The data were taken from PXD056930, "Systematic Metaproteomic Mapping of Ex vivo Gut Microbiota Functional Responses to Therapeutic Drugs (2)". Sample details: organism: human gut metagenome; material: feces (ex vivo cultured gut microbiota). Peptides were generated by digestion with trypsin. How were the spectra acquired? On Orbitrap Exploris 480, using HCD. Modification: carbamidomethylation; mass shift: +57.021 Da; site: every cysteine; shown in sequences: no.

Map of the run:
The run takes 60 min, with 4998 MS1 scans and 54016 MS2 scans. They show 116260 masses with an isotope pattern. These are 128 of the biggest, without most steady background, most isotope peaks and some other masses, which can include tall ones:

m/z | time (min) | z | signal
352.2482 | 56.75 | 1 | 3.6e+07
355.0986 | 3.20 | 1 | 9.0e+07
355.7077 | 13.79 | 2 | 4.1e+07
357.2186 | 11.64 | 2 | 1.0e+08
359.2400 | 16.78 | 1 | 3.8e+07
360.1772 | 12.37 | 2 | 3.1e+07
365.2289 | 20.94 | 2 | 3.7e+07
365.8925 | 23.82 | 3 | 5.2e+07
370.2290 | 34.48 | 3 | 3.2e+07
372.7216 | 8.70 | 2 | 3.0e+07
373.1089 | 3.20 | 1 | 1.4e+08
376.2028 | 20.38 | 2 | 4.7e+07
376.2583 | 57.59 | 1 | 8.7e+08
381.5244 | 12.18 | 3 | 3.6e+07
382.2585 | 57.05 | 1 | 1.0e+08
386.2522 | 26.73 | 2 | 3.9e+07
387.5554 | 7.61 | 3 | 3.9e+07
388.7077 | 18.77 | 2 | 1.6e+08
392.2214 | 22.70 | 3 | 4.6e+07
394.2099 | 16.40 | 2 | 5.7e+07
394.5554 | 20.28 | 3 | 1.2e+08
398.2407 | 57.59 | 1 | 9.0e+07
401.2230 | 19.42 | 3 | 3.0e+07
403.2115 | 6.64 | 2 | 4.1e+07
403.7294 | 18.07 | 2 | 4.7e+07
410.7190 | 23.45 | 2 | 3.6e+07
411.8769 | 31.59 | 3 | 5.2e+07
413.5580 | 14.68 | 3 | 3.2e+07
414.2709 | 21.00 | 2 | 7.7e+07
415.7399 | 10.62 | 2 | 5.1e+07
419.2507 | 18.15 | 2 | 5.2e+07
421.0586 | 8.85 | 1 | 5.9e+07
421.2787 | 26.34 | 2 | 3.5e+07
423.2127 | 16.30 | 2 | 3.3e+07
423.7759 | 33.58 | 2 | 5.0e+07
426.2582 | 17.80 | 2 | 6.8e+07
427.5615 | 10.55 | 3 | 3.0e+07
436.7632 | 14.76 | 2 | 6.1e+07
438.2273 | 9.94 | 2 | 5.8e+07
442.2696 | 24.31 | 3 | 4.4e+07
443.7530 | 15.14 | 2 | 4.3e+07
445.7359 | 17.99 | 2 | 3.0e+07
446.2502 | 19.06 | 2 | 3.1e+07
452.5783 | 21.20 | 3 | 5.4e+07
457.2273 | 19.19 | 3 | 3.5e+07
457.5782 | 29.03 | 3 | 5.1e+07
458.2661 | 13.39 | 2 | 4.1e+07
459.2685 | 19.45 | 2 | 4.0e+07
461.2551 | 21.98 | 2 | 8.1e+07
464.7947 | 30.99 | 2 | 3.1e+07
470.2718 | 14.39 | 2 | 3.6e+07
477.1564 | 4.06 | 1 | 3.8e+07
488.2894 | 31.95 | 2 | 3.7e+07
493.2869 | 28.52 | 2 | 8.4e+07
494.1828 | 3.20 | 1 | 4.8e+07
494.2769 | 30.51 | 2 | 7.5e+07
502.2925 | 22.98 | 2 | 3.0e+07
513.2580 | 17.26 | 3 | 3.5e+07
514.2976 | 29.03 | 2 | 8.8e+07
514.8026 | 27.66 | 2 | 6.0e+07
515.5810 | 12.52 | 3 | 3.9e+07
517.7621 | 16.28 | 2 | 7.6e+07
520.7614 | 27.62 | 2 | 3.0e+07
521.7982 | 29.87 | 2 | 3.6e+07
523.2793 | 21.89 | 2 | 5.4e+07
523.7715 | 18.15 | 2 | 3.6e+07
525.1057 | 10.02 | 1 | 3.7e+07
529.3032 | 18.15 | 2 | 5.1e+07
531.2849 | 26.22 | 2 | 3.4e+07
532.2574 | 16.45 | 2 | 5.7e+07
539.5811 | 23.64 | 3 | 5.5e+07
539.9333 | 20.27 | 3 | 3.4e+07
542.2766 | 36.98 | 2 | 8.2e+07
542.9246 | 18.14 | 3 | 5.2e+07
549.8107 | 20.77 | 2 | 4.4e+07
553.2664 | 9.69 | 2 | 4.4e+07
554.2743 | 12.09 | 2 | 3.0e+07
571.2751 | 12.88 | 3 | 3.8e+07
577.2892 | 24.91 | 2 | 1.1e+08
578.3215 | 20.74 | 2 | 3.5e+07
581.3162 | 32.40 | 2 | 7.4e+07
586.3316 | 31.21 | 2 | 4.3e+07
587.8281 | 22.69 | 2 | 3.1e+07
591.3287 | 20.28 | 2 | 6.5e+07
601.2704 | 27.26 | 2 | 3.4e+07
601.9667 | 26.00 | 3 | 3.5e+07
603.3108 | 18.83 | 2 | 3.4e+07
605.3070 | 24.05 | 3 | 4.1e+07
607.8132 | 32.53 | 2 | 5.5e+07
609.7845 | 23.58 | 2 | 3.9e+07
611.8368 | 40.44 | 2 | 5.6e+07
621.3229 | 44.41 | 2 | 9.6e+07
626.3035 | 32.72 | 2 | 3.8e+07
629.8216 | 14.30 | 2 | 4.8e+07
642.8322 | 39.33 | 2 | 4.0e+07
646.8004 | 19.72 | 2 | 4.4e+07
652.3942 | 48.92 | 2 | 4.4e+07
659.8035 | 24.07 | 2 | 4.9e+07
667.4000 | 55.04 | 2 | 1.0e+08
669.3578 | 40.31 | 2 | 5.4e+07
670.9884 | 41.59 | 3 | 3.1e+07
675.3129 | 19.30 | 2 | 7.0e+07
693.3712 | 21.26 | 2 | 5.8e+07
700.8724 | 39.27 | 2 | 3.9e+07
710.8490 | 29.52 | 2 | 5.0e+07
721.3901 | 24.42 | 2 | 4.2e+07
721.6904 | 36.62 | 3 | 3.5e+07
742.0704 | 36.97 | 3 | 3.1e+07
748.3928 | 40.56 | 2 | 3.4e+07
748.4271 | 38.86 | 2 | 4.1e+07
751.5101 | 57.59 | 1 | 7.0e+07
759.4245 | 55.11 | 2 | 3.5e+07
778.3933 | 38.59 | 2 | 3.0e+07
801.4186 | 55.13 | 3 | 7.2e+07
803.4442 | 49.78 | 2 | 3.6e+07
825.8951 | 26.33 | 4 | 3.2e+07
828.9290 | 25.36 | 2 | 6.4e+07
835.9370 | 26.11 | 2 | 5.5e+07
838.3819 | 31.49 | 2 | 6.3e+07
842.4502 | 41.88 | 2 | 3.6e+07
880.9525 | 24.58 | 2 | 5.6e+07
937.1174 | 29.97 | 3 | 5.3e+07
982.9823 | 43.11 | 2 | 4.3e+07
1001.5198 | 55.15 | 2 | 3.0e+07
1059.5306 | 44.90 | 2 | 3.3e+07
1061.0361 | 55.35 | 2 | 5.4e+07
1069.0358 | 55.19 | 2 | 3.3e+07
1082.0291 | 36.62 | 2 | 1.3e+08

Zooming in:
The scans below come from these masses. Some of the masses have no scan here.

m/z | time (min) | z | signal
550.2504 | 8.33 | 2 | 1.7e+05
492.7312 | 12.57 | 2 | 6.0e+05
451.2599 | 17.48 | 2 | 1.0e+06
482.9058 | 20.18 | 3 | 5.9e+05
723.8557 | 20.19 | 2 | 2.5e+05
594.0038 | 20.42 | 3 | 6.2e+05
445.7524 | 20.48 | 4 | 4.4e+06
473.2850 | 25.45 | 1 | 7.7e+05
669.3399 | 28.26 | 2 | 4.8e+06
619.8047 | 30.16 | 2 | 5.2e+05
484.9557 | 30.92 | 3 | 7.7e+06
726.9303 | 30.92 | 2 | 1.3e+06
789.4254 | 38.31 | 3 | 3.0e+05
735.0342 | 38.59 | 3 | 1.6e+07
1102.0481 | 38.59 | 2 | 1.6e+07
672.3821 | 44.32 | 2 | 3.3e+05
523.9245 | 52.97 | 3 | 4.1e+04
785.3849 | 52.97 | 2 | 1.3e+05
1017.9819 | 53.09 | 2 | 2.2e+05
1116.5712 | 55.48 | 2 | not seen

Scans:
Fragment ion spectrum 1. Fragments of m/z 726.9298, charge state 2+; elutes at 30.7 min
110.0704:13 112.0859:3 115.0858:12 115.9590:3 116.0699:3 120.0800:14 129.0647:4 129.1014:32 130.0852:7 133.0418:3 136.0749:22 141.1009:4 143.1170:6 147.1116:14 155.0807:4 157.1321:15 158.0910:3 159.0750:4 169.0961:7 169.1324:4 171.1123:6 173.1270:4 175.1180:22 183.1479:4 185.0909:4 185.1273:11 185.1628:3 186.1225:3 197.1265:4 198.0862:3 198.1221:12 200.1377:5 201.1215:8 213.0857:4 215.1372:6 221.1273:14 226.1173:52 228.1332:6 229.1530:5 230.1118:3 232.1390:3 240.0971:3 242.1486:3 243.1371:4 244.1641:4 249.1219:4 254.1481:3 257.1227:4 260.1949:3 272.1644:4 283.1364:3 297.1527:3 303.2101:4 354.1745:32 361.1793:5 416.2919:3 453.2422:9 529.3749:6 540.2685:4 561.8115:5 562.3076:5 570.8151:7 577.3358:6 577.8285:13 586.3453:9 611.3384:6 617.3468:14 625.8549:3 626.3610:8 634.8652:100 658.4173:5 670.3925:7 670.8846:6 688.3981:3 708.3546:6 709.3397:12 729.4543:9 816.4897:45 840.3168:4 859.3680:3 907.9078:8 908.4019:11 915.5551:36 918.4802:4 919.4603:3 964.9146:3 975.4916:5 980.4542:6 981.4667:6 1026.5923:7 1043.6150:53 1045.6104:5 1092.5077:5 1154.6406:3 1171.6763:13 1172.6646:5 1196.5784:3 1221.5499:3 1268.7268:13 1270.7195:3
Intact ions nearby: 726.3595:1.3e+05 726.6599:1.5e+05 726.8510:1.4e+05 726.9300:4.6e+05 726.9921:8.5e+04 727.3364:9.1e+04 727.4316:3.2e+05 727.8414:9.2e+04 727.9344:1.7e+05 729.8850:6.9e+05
Marked peaks:
y1 +K	147.11
y2 +R	303.21
y3 +L	416.29
y4 +I	529.37
y5 +E	658.42
y6 +A	729.45
y7 +S	816.49
y8 +V	915.56
y9 +Q	1043.62
y10 +Q	1171.68
y10(2+)	586.35
y11 +P	1268.73
y11(2+)	634.87
y12(2+) +A	670.39
b2 +LA	185.13
y1-18	129.10
y1-17	130.09
y9-17	1026.59
y10-17	1154.64
y10-18(2+)	577.34
y10-17(2+)	577.83
y11-18(2+)	625.85
y11-17(2+)	626.36
a2	157.13
internal-AP-28	141.10
internal-SA	159.08
internal-AP	169.10
internal-PQ-28	198.12
internal-QV-28	200.14
internal-PQ	226.12
internal-QV	228.13
internal-QQ	257.12
internal-APQ	297.15
internal-PQQ	354.17
internal-PQQV	453.24
imm(R-17)	112.09
Proposed sequence: LAPQQVSAEILRK (0.99)

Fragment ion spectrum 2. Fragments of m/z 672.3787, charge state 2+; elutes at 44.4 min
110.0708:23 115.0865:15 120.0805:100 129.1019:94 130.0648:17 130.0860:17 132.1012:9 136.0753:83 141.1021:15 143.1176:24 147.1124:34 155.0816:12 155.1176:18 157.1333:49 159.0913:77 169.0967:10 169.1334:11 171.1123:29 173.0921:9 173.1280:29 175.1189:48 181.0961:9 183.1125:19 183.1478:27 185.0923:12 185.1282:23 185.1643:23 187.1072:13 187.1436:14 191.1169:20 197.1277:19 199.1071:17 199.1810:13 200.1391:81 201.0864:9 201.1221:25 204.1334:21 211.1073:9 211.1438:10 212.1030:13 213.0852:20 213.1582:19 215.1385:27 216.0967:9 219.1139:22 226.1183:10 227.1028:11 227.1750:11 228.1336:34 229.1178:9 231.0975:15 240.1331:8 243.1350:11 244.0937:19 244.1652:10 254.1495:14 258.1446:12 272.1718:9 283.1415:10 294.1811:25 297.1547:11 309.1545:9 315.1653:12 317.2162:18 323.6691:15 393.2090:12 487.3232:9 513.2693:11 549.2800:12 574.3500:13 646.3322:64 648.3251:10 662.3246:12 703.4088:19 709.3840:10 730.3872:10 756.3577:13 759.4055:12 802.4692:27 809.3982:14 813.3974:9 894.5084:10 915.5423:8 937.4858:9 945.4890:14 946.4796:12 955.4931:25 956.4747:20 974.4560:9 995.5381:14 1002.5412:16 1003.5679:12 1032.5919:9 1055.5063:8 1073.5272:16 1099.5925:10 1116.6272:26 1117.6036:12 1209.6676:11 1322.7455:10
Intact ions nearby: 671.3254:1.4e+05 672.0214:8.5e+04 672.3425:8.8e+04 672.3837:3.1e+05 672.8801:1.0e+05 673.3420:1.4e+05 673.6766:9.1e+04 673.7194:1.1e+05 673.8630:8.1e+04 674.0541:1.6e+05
Marked peaks:
y1 +K	147.11
y2 +G	204.13
y3 +L	317.22
y5 +GL	487.32
y6 +S	574.35
y7 +E	703.41
y8 +V	802.47
y9 +L	915.54
y11 +NS	1116.63
b2 +NL	228.13
y1-18	129.10
y1-17	130.09
y2-17	187.11
y11-17	1099.59
b2-17	211.11
a2	200.14
Proposed sequence: NLNSLVESGLLGK (0.90) or NLSNLVESGLLGK (0.10)
These differ by one swap of neighbours.

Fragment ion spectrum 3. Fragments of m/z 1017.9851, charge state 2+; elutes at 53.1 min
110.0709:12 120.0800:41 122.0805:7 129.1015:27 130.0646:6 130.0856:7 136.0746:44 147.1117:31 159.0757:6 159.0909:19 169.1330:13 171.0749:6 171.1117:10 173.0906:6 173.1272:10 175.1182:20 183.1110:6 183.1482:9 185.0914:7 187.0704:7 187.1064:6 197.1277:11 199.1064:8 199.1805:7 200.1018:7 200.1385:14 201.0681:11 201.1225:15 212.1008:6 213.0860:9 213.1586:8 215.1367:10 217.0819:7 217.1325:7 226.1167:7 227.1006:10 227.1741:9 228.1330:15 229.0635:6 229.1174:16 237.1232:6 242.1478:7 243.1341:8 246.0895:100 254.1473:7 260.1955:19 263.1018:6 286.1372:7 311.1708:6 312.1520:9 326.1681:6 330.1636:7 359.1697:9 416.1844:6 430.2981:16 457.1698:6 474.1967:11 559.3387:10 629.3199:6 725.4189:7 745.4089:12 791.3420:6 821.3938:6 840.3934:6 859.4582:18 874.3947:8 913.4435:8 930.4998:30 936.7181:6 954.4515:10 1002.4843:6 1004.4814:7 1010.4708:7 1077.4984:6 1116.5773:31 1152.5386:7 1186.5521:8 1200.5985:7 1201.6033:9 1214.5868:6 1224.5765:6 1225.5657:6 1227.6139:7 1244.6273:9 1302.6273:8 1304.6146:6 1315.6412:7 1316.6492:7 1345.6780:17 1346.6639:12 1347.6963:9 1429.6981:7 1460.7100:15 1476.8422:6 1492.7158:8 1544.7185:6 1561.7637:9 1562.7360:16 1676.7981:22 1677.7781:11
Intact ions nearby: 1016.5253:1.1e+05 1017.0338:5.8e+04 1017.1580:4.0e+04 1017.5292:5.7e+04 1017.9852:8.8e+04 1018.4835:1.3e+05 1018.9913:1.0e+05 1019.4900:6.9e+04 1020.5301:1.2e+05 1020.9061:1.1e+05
Marked peaks: nothing assigned
Proposed sequence: none found

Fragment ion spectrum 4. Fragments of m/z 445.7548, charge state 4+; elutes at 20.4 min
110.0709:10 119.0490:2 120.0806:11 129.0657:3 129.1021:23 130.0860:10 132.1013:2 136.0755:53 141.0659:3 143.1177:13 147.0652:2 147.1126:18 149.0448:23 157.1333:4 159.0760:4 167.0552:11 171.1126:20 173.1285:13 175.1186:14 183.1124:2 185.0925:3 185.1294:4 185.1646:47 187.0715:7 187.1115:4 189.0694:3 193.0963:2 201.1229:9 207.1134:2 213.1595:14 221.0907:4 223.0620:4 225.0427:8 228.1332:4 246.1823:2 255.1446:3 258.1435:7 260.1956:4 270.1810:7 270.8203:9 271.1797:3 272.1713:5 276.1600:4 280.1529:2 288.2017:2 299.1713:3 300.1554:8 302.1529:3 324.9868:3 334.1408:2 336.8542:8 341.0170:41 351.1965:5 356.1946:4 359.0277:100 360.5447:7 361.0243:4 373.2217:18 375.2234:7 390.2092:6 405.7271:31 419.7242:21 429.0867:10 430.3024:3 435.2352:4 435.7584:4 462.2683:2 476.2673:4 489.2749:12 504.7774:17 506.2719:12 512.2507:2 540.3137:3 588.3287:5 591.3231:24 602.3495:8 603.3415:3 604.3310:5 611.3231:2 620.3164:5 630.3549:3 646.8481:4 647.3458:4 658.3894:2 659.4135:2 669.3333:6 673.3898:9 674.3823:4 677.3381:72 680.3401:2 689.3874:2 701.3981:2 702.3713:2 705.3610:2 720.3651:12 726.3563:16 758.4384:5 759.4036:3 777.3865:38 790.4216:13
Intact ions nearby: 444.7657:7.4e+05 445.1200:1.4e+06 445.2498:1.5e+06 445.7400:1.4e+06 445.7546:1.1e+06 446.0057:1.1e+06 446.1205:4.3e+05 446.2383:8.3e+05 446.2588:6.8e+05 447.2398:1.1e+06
Marked peaks:
y1 +K	147.11
y3 +VE	375.22
y6 +GGI	602.35
y7 +A	673.39
y11(2+)	540.31
y11(3+)	360.54
b5	604.33
b6(2+) +P	351.20
b7(2+) +H	419.72
b7(3+)	280.15
b8(2+) +L	476.27
b9(2+) +G	504.78
b9(3+)	336.85
b13(2+)	646.85
y1-18	129.10
y1-17	130.09
y2-18	258.14
imm(H)	110.07
b13(2+)+i	647.35
Proposed sequence: HVRPNPHLGVAGGIVEK (0.99)
Looks chimeric with: VLGMVTNR (2+), giving y1 175.12, b2 213.16, b3 270.18, y3 390.21, y4 489.27, y5 620.32, y6 677.34, y7 790.42

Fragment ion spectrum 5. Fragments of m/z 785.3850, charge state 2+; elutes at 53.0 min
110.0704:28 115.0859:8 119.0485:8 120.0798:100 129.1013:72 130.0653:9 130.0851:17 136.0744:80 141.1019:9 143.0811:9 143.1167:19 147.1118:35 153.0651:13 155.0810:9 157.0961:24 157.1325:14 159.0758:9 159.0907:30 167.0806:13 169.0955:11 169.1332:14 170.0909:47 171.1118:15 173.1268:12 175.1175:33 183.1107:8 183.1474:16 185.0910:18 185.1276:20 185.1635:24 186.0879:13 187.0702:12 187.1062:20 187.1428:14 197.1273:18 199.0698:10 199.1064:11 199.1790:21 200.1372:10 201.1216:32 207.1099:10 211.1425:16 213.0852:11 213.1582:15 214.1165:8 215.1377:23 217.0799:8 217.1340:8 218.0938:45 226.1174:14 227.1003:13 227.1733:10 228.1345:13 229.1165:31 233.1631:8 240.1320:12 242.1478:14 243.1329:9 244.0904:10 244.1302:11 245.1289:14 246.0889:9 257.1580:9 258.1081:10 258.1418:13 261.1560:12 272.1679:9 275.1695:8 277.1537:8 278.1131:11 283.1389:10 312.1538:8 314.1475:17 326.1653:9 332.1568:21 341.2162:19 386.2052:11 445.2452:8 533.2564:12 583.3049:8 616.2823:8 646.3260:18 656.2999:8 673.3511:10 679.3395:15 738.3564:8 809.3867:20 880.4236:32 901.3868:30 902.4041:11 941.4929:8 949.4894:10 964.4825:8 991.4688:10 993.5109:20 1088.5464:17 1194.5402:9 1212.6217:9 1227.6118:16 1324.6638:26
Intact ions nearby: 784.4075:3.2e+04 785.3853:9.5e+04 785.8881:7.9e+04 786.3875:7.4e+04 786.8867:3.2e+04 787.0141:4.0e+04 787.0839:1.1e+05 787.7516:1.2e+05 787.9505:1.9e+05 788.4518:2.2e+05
Marked peaks:
y1 +K	147.11
y2 +Q	275.17
y4 +EE	533.26
y5 +I	646.33
y6 +Y	809.39
y7 +A	880.42
y8 +L	993.51
y10 +SF	1227.61
y11 +P	1324.66
b2 +NM	246.09
y1-18	129.10
y1-17	130.09
y2-18	257.16
y2-17	258.14
y3-18	386.21
a2	218.09
internal-PSF-18	314.15
internal-PSF	332.16
internal-PSFLAY	679.34
imm(F)	120.08
imm(Y)	136.07
Proposed sequence: NMPSFLAYIEEQK (0.99)

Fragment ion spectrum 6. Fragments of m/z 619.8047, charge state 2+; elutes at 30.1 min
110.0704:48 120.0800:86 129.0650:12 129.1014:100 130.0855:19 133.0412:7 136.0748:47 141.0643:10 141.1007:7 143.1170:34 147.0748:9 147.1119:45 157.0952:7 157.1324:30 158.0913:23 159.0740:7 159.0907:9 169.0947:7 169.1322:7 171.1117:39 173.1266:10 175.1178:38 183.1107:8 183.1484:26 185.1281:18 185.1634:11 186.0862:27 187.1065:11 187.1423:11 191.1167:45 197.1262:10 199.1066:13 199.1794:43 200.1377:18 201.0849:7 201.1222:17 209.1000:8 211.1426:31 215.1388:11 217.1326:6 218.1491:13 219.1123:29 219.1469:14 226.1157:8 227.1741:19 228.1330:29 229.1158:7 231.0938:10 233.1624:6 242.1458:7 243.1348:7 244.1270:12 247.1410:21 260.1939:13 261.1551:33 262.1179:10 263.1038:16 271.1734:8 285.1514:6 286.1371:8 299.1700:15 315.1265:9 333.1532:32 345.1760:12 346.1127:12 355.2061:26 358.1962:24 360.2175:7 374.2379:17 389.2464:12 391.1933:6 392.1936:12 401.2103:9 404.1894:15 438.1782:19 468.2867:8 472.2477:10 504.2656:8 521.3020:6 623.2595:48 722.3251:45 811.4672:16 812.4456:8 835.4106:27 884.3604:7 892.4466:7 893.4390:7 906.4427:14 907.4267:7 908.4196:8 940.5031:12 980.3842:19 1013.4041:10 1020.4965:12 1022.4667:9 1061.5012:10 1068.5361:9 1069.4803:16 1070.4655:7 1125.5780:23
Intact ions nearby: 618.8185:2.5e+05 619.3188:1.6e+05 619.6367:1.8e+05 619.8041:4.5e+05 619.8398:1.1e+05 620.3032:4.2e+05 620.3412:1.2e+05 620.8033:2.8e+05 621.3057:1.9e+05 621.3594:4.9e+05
Marked peaks:
y1 +K	147.11
y3 +CM	438.18
y5 +GQ	623.26
y6 +V	722.33
y7 +L	835.41
y8 +A	906.44
y9 +N	1020.50
b2 +AF	219.11
b3 +N	333.15
b4 +A	404.19
y1-18	129.10
y1-17	130.09
a2	191.12
internal-VGQ	285.15
internal-NAL	299.17
internal-GQC	346.11
imm(F)	120.08
imm(C(cam))	133.04
Proposed sequence: AFNALVGQCMK (0.99)

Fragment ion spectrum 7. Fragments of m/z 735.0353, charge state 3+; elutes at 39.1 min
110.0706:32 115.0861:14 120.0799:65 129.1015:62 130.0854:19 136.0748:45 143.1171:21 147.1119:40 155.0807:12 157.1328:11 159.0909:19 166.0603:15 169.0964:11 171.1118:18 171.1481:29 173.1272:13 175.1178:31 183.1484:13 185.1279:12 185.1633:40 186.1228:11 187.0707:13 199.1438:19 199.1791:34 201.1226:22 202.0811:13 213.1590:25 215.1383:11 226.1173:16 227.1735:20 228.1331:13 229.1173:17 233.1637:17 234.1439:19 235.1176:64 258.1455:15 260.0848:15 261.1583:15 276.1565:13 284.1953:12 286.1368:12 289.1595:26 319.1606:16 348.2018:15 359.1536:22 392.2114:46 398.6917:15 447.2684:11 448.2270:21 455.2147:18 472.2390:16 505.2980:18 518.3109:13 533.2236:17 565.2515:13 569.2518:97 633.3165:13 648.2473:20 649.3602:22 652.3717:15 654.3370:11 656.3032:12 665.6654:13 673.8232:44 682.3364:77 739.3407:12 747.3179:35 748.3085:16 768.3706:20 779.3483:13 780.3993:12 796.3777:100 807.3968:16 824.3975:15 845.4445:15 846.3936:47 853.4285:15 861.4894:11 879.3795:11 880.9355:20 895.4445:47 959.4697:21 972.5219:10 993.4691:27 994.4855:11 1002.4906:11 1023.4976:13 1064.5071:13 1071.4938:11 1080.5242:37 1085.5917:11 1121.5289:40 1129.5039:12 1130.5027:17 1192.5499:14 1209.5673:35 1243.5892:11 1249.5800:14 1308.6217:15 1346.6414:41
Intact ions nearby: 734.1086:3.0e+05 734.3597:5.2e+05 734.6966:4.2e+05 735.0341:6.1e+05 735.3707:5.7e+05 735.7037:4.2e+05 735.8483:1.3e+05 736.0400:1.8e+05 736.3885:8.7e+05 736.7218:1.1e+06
Marked peaks:
y1 +R	175.12
y2 +N	289.16
y4 +ED	533.22
y5 +D	648.25
y6 +V	747.32
y7 +V	846.39
y8 +L	959.47
b2 +LL	227.17
b9	1129.50
b9(2+)	565.25
a2	199.18
imm(H)	110.07
imm(F)	120.08
b9+i	1130.50
Proposed sequence: LLDTFHCNQLLVVDEDNR picked at isotope +2 (0.90)

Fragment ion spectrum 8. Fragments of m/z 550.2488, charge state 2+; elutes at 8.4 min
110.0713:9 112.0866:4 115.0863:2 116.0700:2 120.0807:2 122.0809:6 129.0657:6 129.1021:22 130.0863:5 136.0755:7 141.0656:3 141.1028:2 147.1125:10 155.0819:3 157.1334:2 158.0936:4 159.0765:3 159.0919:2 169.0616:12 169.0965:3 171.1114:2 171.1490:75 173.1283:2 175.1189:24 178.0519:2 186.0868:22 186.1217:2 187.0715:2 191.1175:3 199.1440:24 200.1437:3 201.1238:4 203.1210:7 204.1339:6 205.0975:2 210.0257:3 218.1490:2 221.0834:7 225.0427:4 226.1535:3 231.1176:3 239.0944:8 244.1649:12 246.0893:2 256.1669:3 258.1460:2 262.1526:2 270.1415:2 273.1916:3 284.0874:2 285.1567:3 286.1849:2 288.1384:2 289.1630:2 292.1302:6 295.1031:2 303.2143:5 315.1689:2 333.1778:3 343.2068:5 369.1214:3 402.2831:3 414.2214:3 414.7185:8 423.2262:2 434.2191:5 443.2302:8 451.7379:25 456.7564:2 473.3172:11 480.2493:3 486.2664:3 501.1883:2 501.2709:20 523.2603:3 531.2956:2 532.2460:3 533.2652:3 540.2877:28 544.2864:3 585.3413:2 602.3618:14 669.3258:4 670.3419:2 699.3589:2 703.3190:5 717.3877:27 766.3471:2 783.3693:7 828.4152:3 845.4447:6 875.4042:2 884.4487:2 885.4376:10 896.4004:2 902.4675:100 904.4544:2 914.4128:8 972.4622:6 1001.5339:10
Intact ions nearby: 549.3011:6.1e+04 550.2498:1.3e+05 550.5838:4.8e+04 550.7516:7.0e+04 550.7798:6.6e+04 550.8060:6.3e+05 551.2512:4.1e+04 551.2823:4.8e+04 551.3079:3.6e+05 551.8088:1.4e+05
Marked peaks:
y1 +R	175.12
y2 +N	289.16
y4 +PG	443.23
y5 +P	540.29
y6 +E	669.33
y7 +N	783.37
y8 +M	914.41
b2 +GQ	186.09
y5-17	523.26
y7-17	766.35
y8-18	896.40
b2-17	169.06
a2	158.09
imm(R-17)	112.09
Proposed sequence: GQMNEPPGNR (0.99)

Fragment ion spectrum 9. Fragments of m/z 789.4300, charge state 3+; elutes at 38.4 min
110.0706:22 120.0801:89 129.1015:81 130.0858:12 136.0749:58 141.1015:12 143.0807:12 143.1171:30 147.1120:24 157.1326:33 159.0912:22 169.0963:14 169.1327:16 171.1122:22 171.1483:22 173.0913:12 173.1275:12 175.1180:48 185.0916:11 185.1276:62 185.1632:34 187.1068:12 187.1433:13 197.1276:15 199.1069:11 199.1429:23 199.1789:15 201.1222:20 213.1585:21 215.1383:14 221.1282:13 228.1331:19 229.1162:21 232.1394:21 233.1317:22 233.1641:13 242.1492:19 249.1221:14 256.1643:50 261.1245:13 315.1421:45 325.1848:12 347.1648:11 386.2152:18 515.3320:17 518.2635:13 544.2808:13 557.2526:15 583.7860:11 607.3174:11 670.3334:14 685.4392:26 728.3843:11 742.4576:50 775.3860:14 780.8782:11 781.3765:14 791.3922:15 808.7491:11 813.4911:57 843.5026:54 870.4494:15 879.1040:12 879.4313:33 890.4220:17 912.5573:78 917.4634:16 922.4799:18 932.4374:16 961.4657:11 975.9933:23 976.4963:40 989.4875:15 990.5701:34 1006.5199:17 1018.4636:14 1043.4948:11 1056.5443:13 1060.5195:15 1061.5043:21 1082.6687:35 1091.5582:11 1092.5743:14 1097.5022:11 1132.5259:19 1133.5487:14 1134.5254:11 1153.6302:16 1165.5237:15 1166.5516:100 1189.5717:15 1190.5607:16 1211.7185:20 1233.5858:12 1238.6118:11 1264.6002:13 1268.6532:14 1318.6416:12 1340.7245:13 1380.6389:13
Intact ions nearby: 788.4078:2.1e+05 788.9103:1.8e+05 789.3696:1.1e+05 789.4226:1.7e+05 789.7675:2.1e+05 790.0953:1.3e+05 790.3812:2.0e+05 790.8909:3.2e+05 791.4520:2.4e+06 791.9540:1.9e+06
Marked peaks:
y1 +R	175.12
y5	515.33
y7 +GL	685.44
y9 +GT	843.50
y10 +F	990.57
y11 +Y	1153.63
y12 +D	1268.65
y19(2+)	1006.52
y21(2+) +AV	1091.56
b2 +LA	185.13
b3 +A	256.16
b12(2+)	607.32
b18-18(2+)	917.46
a2	157.13
internal-AVG	228.13
internal-AAV	242.15
imm(F)	120.08
imm(Y)	136.07
Proposed sequence: LAAVGDKVTDKDYFGTGLGIAVR (0.90)

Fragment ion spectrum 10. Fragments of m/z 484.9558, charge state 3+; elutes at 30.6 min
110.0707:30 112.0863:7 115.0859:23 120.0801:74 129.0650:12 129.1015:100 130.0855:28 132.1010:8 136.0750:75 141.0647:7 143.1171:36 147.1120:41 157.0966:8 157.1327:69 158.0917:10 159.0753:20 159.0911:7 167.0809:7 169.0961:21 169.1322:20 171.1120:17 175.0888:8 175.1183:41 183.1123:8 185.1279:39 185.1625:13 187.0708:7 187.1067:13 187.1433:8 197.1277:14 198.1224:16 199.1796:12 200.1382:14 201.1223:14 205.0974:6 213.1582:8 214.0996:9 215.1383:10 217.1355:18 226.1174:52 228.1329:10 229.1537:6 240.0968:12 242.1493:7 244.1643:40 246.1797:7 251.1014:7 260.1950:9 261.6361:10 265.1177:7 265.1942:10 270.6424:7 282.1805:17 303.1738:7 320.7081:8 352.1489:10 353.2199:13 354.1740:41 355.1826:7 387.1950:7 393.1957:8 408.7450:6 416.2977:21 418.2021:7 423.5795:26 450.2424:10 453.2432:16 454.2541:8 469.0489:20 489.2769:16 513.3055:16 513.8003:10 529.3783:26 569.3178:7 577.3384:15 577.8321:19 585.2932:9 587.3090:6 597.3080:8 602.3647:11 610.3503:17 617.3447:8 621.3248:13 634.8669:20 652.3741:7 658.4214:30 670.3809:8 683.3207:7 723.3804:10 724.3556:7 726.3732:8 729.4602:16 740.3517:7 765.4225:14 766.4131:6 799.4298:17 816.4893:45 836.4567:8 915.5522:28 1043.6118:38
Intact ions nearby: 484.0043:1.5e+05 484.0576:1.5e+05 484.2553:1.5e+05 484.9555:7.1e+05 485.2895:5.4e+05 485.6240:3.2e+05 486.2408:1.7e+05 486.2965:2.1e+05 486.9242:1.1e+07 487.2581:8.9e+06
Same neutral mass as scan 1, at another charge and at about the same time. Shared peaks include scan 1's y4, y5, y6, y7, y8, y9, y11(2+) and y12(2+).
Marked peaks:
y1 +K	147.11
y3 +LR	416.30
y4 +I	529.38
y4(2+)	265.19
y5 +E	658.42
y6 +A	729.46
y7 +S	816.49
y7(2+)	408.75
y8 +V	915.55
y9 +Q	1043.61
y11(2+) +PQ	634.87
y11(3+)	423.58
y12(2+) +A	670.38
b2 +LA	185.13
b3 +P	282.18
y1-18	129.10
y1-17	130.09
y3-17(2+)	200.14
y5-18(2+)	320.71
y9-18(2+)	513.31
y9-17(2+)	513.80
y10-18(2+)	577.34
y10-17(2+)	577.83
a2	157.13
internal-PQQ	354.17
internal-PQQV	453.24
imm(R-17)	112.09
Proposed sequence: LAPQQVSAEILRK (0.99)

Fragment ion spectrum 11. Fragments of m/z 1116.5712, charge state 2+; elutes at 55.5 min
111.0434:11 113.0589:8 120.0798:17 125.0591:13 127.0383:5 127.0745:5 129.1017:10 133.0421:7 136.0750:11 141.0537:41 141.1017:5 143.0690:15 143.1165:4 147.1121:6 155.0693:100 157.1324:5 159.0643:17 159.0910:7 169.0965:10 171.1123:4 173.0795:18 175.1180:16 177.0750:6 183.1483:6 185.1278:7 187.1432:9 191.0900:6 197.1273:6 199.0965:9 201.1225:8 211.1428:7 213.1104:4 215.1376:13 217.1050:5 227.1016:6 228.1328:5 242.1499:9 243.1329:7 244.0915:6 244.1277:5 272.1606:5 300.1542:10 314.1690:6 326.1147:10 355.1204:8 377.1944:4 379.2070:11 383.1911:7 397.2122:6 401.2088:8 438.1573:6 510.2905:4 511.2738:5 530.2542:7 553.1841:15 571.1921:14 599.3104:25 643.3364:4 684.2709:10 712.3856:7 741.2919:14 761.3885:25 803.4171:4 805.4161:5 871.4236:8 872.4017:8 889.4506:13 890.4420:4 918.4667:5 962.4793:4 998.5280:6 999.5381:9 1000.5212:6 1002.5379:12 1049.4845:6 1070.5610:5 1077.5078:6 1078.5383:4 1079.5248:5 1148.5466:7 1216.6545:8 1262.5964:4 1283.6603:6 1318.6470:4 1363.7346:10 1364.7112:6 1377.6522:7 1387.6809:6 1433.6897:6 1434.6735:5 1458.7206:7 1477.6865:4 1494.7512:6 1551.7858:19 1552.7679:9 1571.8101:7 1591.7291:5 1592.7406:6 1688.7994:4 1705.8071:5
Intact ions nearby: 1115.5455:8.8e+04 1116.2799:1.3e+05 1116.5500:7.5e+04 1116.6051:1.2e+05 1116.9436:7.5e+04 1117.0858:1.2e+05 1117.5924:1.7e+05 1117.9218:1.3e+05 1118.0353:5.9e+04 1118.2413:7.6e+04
Marked peaks:
y1 +R	175.12
y3 +AM	377.19
y8	889.45
y9 +C	1049.48
y10 +V	1148.55
b2 +TI	215.14
b2-18	197.13
b5-18	510.29
a2	187.14
imm(C(cam))	133.04
Proposed sequence: TILEALNTDLVCDAINVAMR (0.90)

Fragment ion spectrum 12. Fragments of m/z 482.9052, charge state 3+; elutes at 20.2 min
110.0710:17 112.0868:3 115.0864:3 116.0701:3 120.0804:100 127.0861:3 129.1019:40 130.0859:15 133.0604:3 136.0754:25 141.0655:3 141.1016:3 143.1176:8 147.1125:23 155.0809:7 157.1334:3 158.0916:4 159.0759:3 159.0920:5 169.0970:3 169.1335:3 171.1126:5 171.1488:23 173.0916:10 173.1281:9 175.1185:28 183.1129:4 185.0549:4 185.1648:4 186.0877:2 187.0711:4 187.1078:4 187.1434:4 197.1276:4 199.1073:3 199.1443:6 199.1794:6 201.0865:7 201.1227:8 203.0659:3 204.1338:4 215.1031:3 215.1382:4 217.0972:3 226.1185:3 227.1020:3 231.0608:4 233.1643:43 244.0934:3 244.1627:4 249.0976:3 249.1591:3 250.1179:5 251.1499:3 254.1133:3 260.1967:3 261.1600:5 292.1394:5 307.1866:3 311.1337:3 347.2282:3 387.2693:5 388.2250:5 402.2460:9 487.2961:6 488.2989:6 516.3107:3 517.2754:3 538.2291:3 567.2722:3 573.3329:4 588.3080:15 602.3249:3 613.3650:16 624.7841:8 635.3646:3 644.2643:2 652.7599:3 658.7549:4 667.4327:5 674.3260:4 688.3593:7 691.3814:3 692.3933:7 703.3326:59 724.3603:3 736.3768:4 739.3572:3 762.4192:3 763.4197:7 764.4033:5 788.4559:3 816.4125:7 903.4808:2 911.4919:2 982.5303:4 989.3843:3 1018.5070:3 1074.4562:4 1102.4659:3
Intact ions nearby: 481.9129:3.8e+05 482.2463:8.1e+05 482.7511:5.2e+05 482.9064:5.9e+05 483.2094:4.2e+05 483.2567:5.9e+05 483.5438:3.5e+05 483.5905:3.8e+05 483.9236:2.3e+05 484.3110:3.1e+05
Marked peaks:
y1 +K	147.11
y2 +L	260.20
y3 +S	347.23
y7	788.46
y8 +D	903.48
y9 +D	1018.51
y10(2+) +D	567.27
y11(2+) +D	624.78
y12(2+) +V	674.33
b2 +VV	199.14
y1-18	129.10
y1-17	130.09
a2	171.15
imm(R-17)	112.09
Proposed sequence: VVDDDDAVRDSLK (0.90)

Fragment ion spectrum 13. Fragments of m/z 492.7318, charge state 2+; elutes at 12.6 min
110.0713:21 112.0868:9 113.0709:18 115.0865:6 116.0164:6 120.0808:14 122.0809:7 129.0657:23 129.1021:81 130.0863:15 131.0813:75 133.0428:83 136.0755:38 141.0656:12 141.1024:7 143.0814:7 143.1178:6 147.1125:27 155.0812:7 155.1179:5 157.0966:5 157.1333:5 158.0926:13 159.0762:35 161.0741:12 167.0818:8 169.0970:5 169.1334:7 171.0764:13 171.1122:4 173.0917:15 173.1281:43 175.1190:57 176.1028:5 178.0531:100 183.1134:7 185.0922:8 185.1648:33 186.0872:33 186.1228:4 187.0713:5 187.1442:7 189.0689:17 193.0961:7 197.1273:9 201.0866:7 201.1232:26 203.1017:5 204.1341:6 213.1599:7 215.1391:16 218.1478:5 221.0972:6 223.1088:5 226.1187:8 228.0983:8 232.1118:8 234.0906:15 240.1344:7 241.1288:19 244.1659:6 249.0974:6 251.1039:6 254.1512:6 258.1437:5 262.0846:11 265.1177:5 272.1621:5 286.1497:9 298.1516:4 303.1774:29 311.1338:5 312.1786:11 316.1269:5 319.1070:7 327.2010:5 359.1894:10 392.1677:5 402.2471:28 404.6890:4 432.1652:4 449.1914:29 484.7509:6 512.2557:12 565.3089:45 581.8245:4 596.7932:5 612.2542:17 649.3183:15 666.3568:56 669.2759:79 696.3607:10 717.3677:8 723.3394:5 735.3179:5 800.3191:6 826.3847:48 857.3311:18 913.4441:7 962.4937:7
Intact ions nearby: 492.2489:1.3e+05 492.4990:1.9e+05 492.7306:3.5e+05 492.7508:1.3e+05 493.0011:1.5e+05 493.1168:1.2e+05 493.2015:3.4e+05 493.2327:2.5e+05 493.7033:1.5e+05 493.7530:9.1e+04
Marked peaks:
y1 +R	175.12
y3 +GA	303.18
y4 +V	402.25
y5 +Y	565.31
y6 +T	666.36
y7 +C	826.38
b2 +SA	159.08
b3 +C	319.11
y1-17	158.09
y3-17	286.15
y7-18(2+)	404.69
b2-18	141.07
a2	131.08
imm(R-17)	112.09
imm(C(cam))	133.04
imm(Y)	136.08
Proposed sequence: SACTYVGAR (0.99)

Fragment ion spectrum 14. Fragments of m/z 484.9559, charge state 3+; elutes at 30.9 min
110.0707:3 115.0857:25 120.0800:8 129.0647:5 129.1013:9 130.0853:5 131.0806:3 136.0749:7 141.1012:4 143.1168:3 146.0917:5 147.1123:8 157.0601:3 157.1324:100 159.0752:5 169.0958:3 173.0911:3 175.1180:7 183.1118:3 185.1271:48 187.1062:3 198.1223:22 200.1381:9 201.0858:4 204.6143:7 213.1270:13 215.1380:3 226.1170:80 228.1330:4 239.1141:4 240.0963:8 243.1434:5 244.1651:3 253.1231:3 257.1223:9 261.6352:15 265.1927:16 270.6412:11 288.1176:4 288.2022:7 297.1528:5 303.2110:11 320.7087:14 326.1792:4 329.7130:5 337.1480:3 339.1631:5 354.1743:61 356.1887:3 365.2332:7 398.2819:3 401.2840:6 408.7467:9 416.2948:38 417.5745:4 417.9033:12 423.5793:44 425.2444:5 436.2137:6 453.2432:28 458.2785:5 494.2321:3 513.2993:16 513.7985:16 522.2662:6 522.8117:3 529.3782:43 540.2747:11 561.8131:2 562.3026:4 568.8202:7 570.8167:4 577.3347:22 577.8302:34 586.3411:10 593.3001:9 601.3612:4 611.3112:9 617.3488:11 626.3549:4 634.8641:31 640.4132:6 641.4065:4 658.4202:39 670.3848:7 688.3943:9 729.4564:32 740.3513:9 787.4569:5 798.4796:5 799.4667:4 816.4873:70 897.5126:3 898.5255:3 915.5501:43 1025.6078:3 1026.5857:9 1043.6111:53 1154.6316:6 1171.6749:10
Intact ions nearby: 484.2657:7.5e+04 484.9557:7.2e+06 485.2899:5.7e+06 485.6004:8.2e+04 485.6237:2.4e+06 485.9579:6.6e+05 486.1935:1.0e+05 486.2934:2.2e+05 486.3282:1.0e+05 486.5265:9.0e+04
The same precursor as scan 10 and at about the same time. The peaks in common include that scan's y6, y7, y7(2+), y8, y9, y11(2+), y11(3+) and y12(2+).
Marked peaks:
y1 +K	147.11
y2 +R	303.21
y3 +L	416.29
y4 +I	529.38
y4(2+)	265.19
y5 +E	658.42
y5(2+)	329.71
y6 +A	729.46
y6(2+)	365.23
y7 +S	816.49
y7(2+)	408.75
y8 +V	915.55
y8(2+)	458.28
y9 +Q	1043.61
y10 +Q	1171.67
y10(2+)	586.34
y11(2+) +P	634.86
y11(3+)	423.58
y12(2+) +A	670.38
b2 +LA	185.13
y1-18	129.10
y1-17	130.09
y3-18	398.28
y3-17(2+)	200.14
y5-18	640.41
y5-18(2+)	320.71
y7-18	798.48
y7-17	799.47
y8-17	898.53
y9-18	1025.61
y9-17	1026.59
y9-18(2+)	513.30
y9-17(2+)	513.80
y10-17	1154.63
y10-18(2+)	577.33
y10-17(2+)	577.83
y11-17(2+)	626.35
a2	157.13
internal-SA-28	131.08
internal-AP-28	141.10
internal-SA	159.08
internal-AP	169.10
internal-AE-28	173.09
internal-VS	187.11
internal-PQ-28	198.12
internal-AE	201.09
internal-PQ	226.12
internal-QV	228.13
internal-QQ	257.12
internal-SAE	288.12
internal-APQ	297.15
internal-PQQ	354.17
internal-QQV	356.19
internal-PQQV	453.24
internal-PQQVS	540.27
internal-PQQVSA	611.31
Proposed sequence: LAPQQVSAEILRK (0.99)

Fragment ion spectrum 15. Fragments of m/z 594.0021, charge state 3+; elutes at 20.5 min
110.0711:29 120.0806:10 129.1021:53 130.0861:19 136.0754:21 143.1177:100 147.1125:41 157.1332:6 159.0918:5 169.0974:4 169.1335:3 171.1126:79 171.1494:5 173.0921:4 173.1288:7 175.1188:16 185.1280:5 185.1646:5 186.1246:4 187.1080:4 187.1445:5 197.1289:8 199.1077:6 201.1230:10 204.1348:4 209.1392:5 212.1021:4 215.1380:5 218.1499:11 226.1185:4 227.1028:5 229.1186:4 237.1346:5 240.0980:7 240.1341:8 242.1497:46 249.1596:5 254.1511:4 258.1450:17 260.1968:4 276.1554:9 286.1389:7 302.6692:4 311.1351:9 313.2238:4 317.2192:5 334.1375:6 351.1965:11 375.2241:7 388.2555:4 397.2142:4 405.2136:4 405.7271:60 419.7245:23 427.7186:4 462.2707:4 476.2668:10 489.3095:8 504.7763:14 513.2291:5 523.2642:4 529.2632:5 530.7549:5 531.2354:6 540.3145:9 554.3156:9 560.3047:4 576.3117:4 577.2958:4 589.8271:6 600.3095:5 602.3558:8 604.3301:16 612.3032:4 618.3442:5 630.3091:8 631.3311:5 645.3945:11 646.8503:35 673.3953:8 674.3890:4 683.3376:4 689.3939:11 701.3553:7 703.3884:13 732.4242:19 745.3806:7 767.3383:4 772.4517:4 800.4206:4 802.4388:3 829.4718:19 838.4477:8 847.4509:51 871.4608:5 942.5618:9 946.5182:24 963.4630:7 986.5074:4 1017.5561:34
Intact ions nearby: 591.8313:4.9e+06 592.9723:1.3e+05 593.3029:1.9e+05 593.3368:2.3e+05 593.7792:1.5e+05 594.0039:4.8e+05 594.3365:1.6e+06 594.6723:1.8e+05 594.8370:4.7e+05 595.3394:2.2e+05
The same neutral mass as scan 4, in a different charge state and at about the same time. Recurring here: scan 4's b8(2+), b9(2+), b13(2+), y1, y3, y6, y7 and y11(2+).
Marked peaks:
y1 +K	147.11
y2 +E	276.16
y3 +V	375.22
y6 +GGI	602.36
y7 +A	673.40
y8 +V	772.45
y9 +G	829.47
y10 +L	942.56
y11(2+) +H	540.31
b2 +HV	237.13
b5 +RPN	604.33
b5(2+)	302.67
b6(2+) +P	351.20
b7 +H	838.45
b7(2+)	419.72
b8(2+) +L	476.27
b9(2+) +G	504.78
b10(2+) +V	554.32
b11(2+) +A	589.83
b12(2+) +G	618.34
b13(2+) +G	646.85
b14(2+) +I	703.39
y1-18	129.10
y1-17	130.09
y2-18	258.15
a2	209.14
imm(H)	110.07
Proposed sequence: HVRPNPHLGVAGGIVEK (0.99)

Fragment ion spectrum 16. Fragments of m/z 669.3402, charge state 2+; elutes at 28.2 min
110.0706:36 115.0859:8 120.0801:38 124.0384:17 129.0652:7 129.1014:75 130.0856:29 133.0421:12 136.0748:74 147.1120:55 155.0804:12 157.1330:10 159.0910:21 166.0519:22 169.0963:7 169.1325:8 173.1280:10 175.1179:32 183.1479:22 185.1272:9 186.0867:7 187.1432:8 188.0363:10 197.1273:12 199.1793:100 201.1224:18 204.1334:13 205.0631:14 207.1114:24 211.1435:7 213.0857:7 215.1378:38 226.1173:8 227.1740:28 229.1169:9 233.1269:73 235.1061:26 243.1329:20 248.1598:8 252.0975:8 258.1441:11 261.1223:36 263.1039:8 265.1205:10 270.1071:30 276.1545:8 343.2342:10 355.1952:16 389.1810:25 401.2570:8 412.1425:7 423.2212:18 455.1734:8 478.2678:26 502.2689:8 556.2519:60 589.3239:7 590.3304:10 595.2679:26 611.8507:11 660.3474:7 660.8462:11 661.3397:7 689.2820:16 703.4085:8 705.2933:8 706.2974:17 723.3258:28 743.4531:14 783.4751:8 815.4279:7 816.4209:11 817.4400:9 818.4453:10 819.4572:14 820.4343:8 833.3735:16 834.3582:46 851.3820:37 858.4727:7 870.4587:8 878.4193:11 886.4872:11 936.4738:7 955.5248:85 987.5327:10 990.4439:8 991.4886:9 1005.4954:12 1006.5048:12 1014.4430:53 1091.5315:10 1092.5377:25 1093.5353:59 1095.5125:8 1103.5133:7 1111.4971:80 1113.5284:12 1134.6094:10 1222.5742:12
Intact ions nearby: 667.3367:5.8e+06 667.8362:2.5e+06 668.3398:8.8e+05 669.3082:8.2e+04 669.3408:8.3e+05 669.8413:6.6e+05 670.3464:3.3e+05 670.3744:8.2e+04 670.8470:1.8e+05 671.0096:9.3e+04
Marked peaks:
y1 +K	147.11
y2 +E	276.15
y3 +F	423.22
y5 +GD	595.27
y6 +Q	723.33
y7 +Q	851.38
y8 +Y	1014.44
y9 +P	1111.50
y9(2+)	556.25
b2 +IL	227.17
y1-18	129.10
y1-17	130.09
y2-18	258.14
y6-17	706.30
y7-18	833.37
y7-17	834.36
a2	199.18
internal-PYQ	389.18
internal-PYQQGD	689.28
imm(F)	120.08
imm(Y)	136.07
Proposed sequence: ILPYQQGDFEK (0.99)

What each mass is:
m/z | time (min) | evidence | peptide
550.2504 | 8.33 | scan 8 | GQMNEPPGNR
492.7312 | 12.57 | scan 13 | SACTYVGAR
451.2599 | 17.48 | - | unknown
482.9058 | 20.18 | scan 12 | VVDDDDAVRDSLK
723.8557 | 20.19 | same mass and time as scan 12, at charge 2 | VVDDDDAVRDSLK
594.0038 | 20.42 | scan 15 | HVRPNPHLGVAGGIVEK
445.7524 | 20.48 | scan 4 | HVRPNPHLGVAGGIVEK
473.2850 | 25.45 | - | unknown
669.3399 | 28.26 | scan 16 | ILPYQQGDFEK
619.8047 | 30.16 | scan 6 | AFNALVGQCMK
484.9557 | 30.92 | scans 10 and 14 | LAPQQVSAEILRK
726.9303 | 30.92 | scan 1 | LAPQQVSAEILRK
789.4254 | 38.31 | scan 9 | LAAVGDKVTDKDYFGTGLGIAVR
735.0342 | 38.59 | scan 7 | LLDTFHCNQLLVVDEDNR picked at isotope +2
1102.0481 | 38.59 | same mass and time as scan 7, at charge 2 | LLDTFHCNQLLVVDEDNR picked at isotope +2
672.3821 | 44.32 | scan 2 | NLNSLVESGLLGK
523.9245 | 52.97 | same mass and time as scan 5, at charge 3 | NMPSFLAYIEEQK
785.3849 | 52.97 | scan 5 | NMPSFLAYIEEQK
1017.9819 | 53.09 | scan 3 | unknown
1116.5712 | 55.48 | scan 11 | TILEALNTDLVCDAINVAMR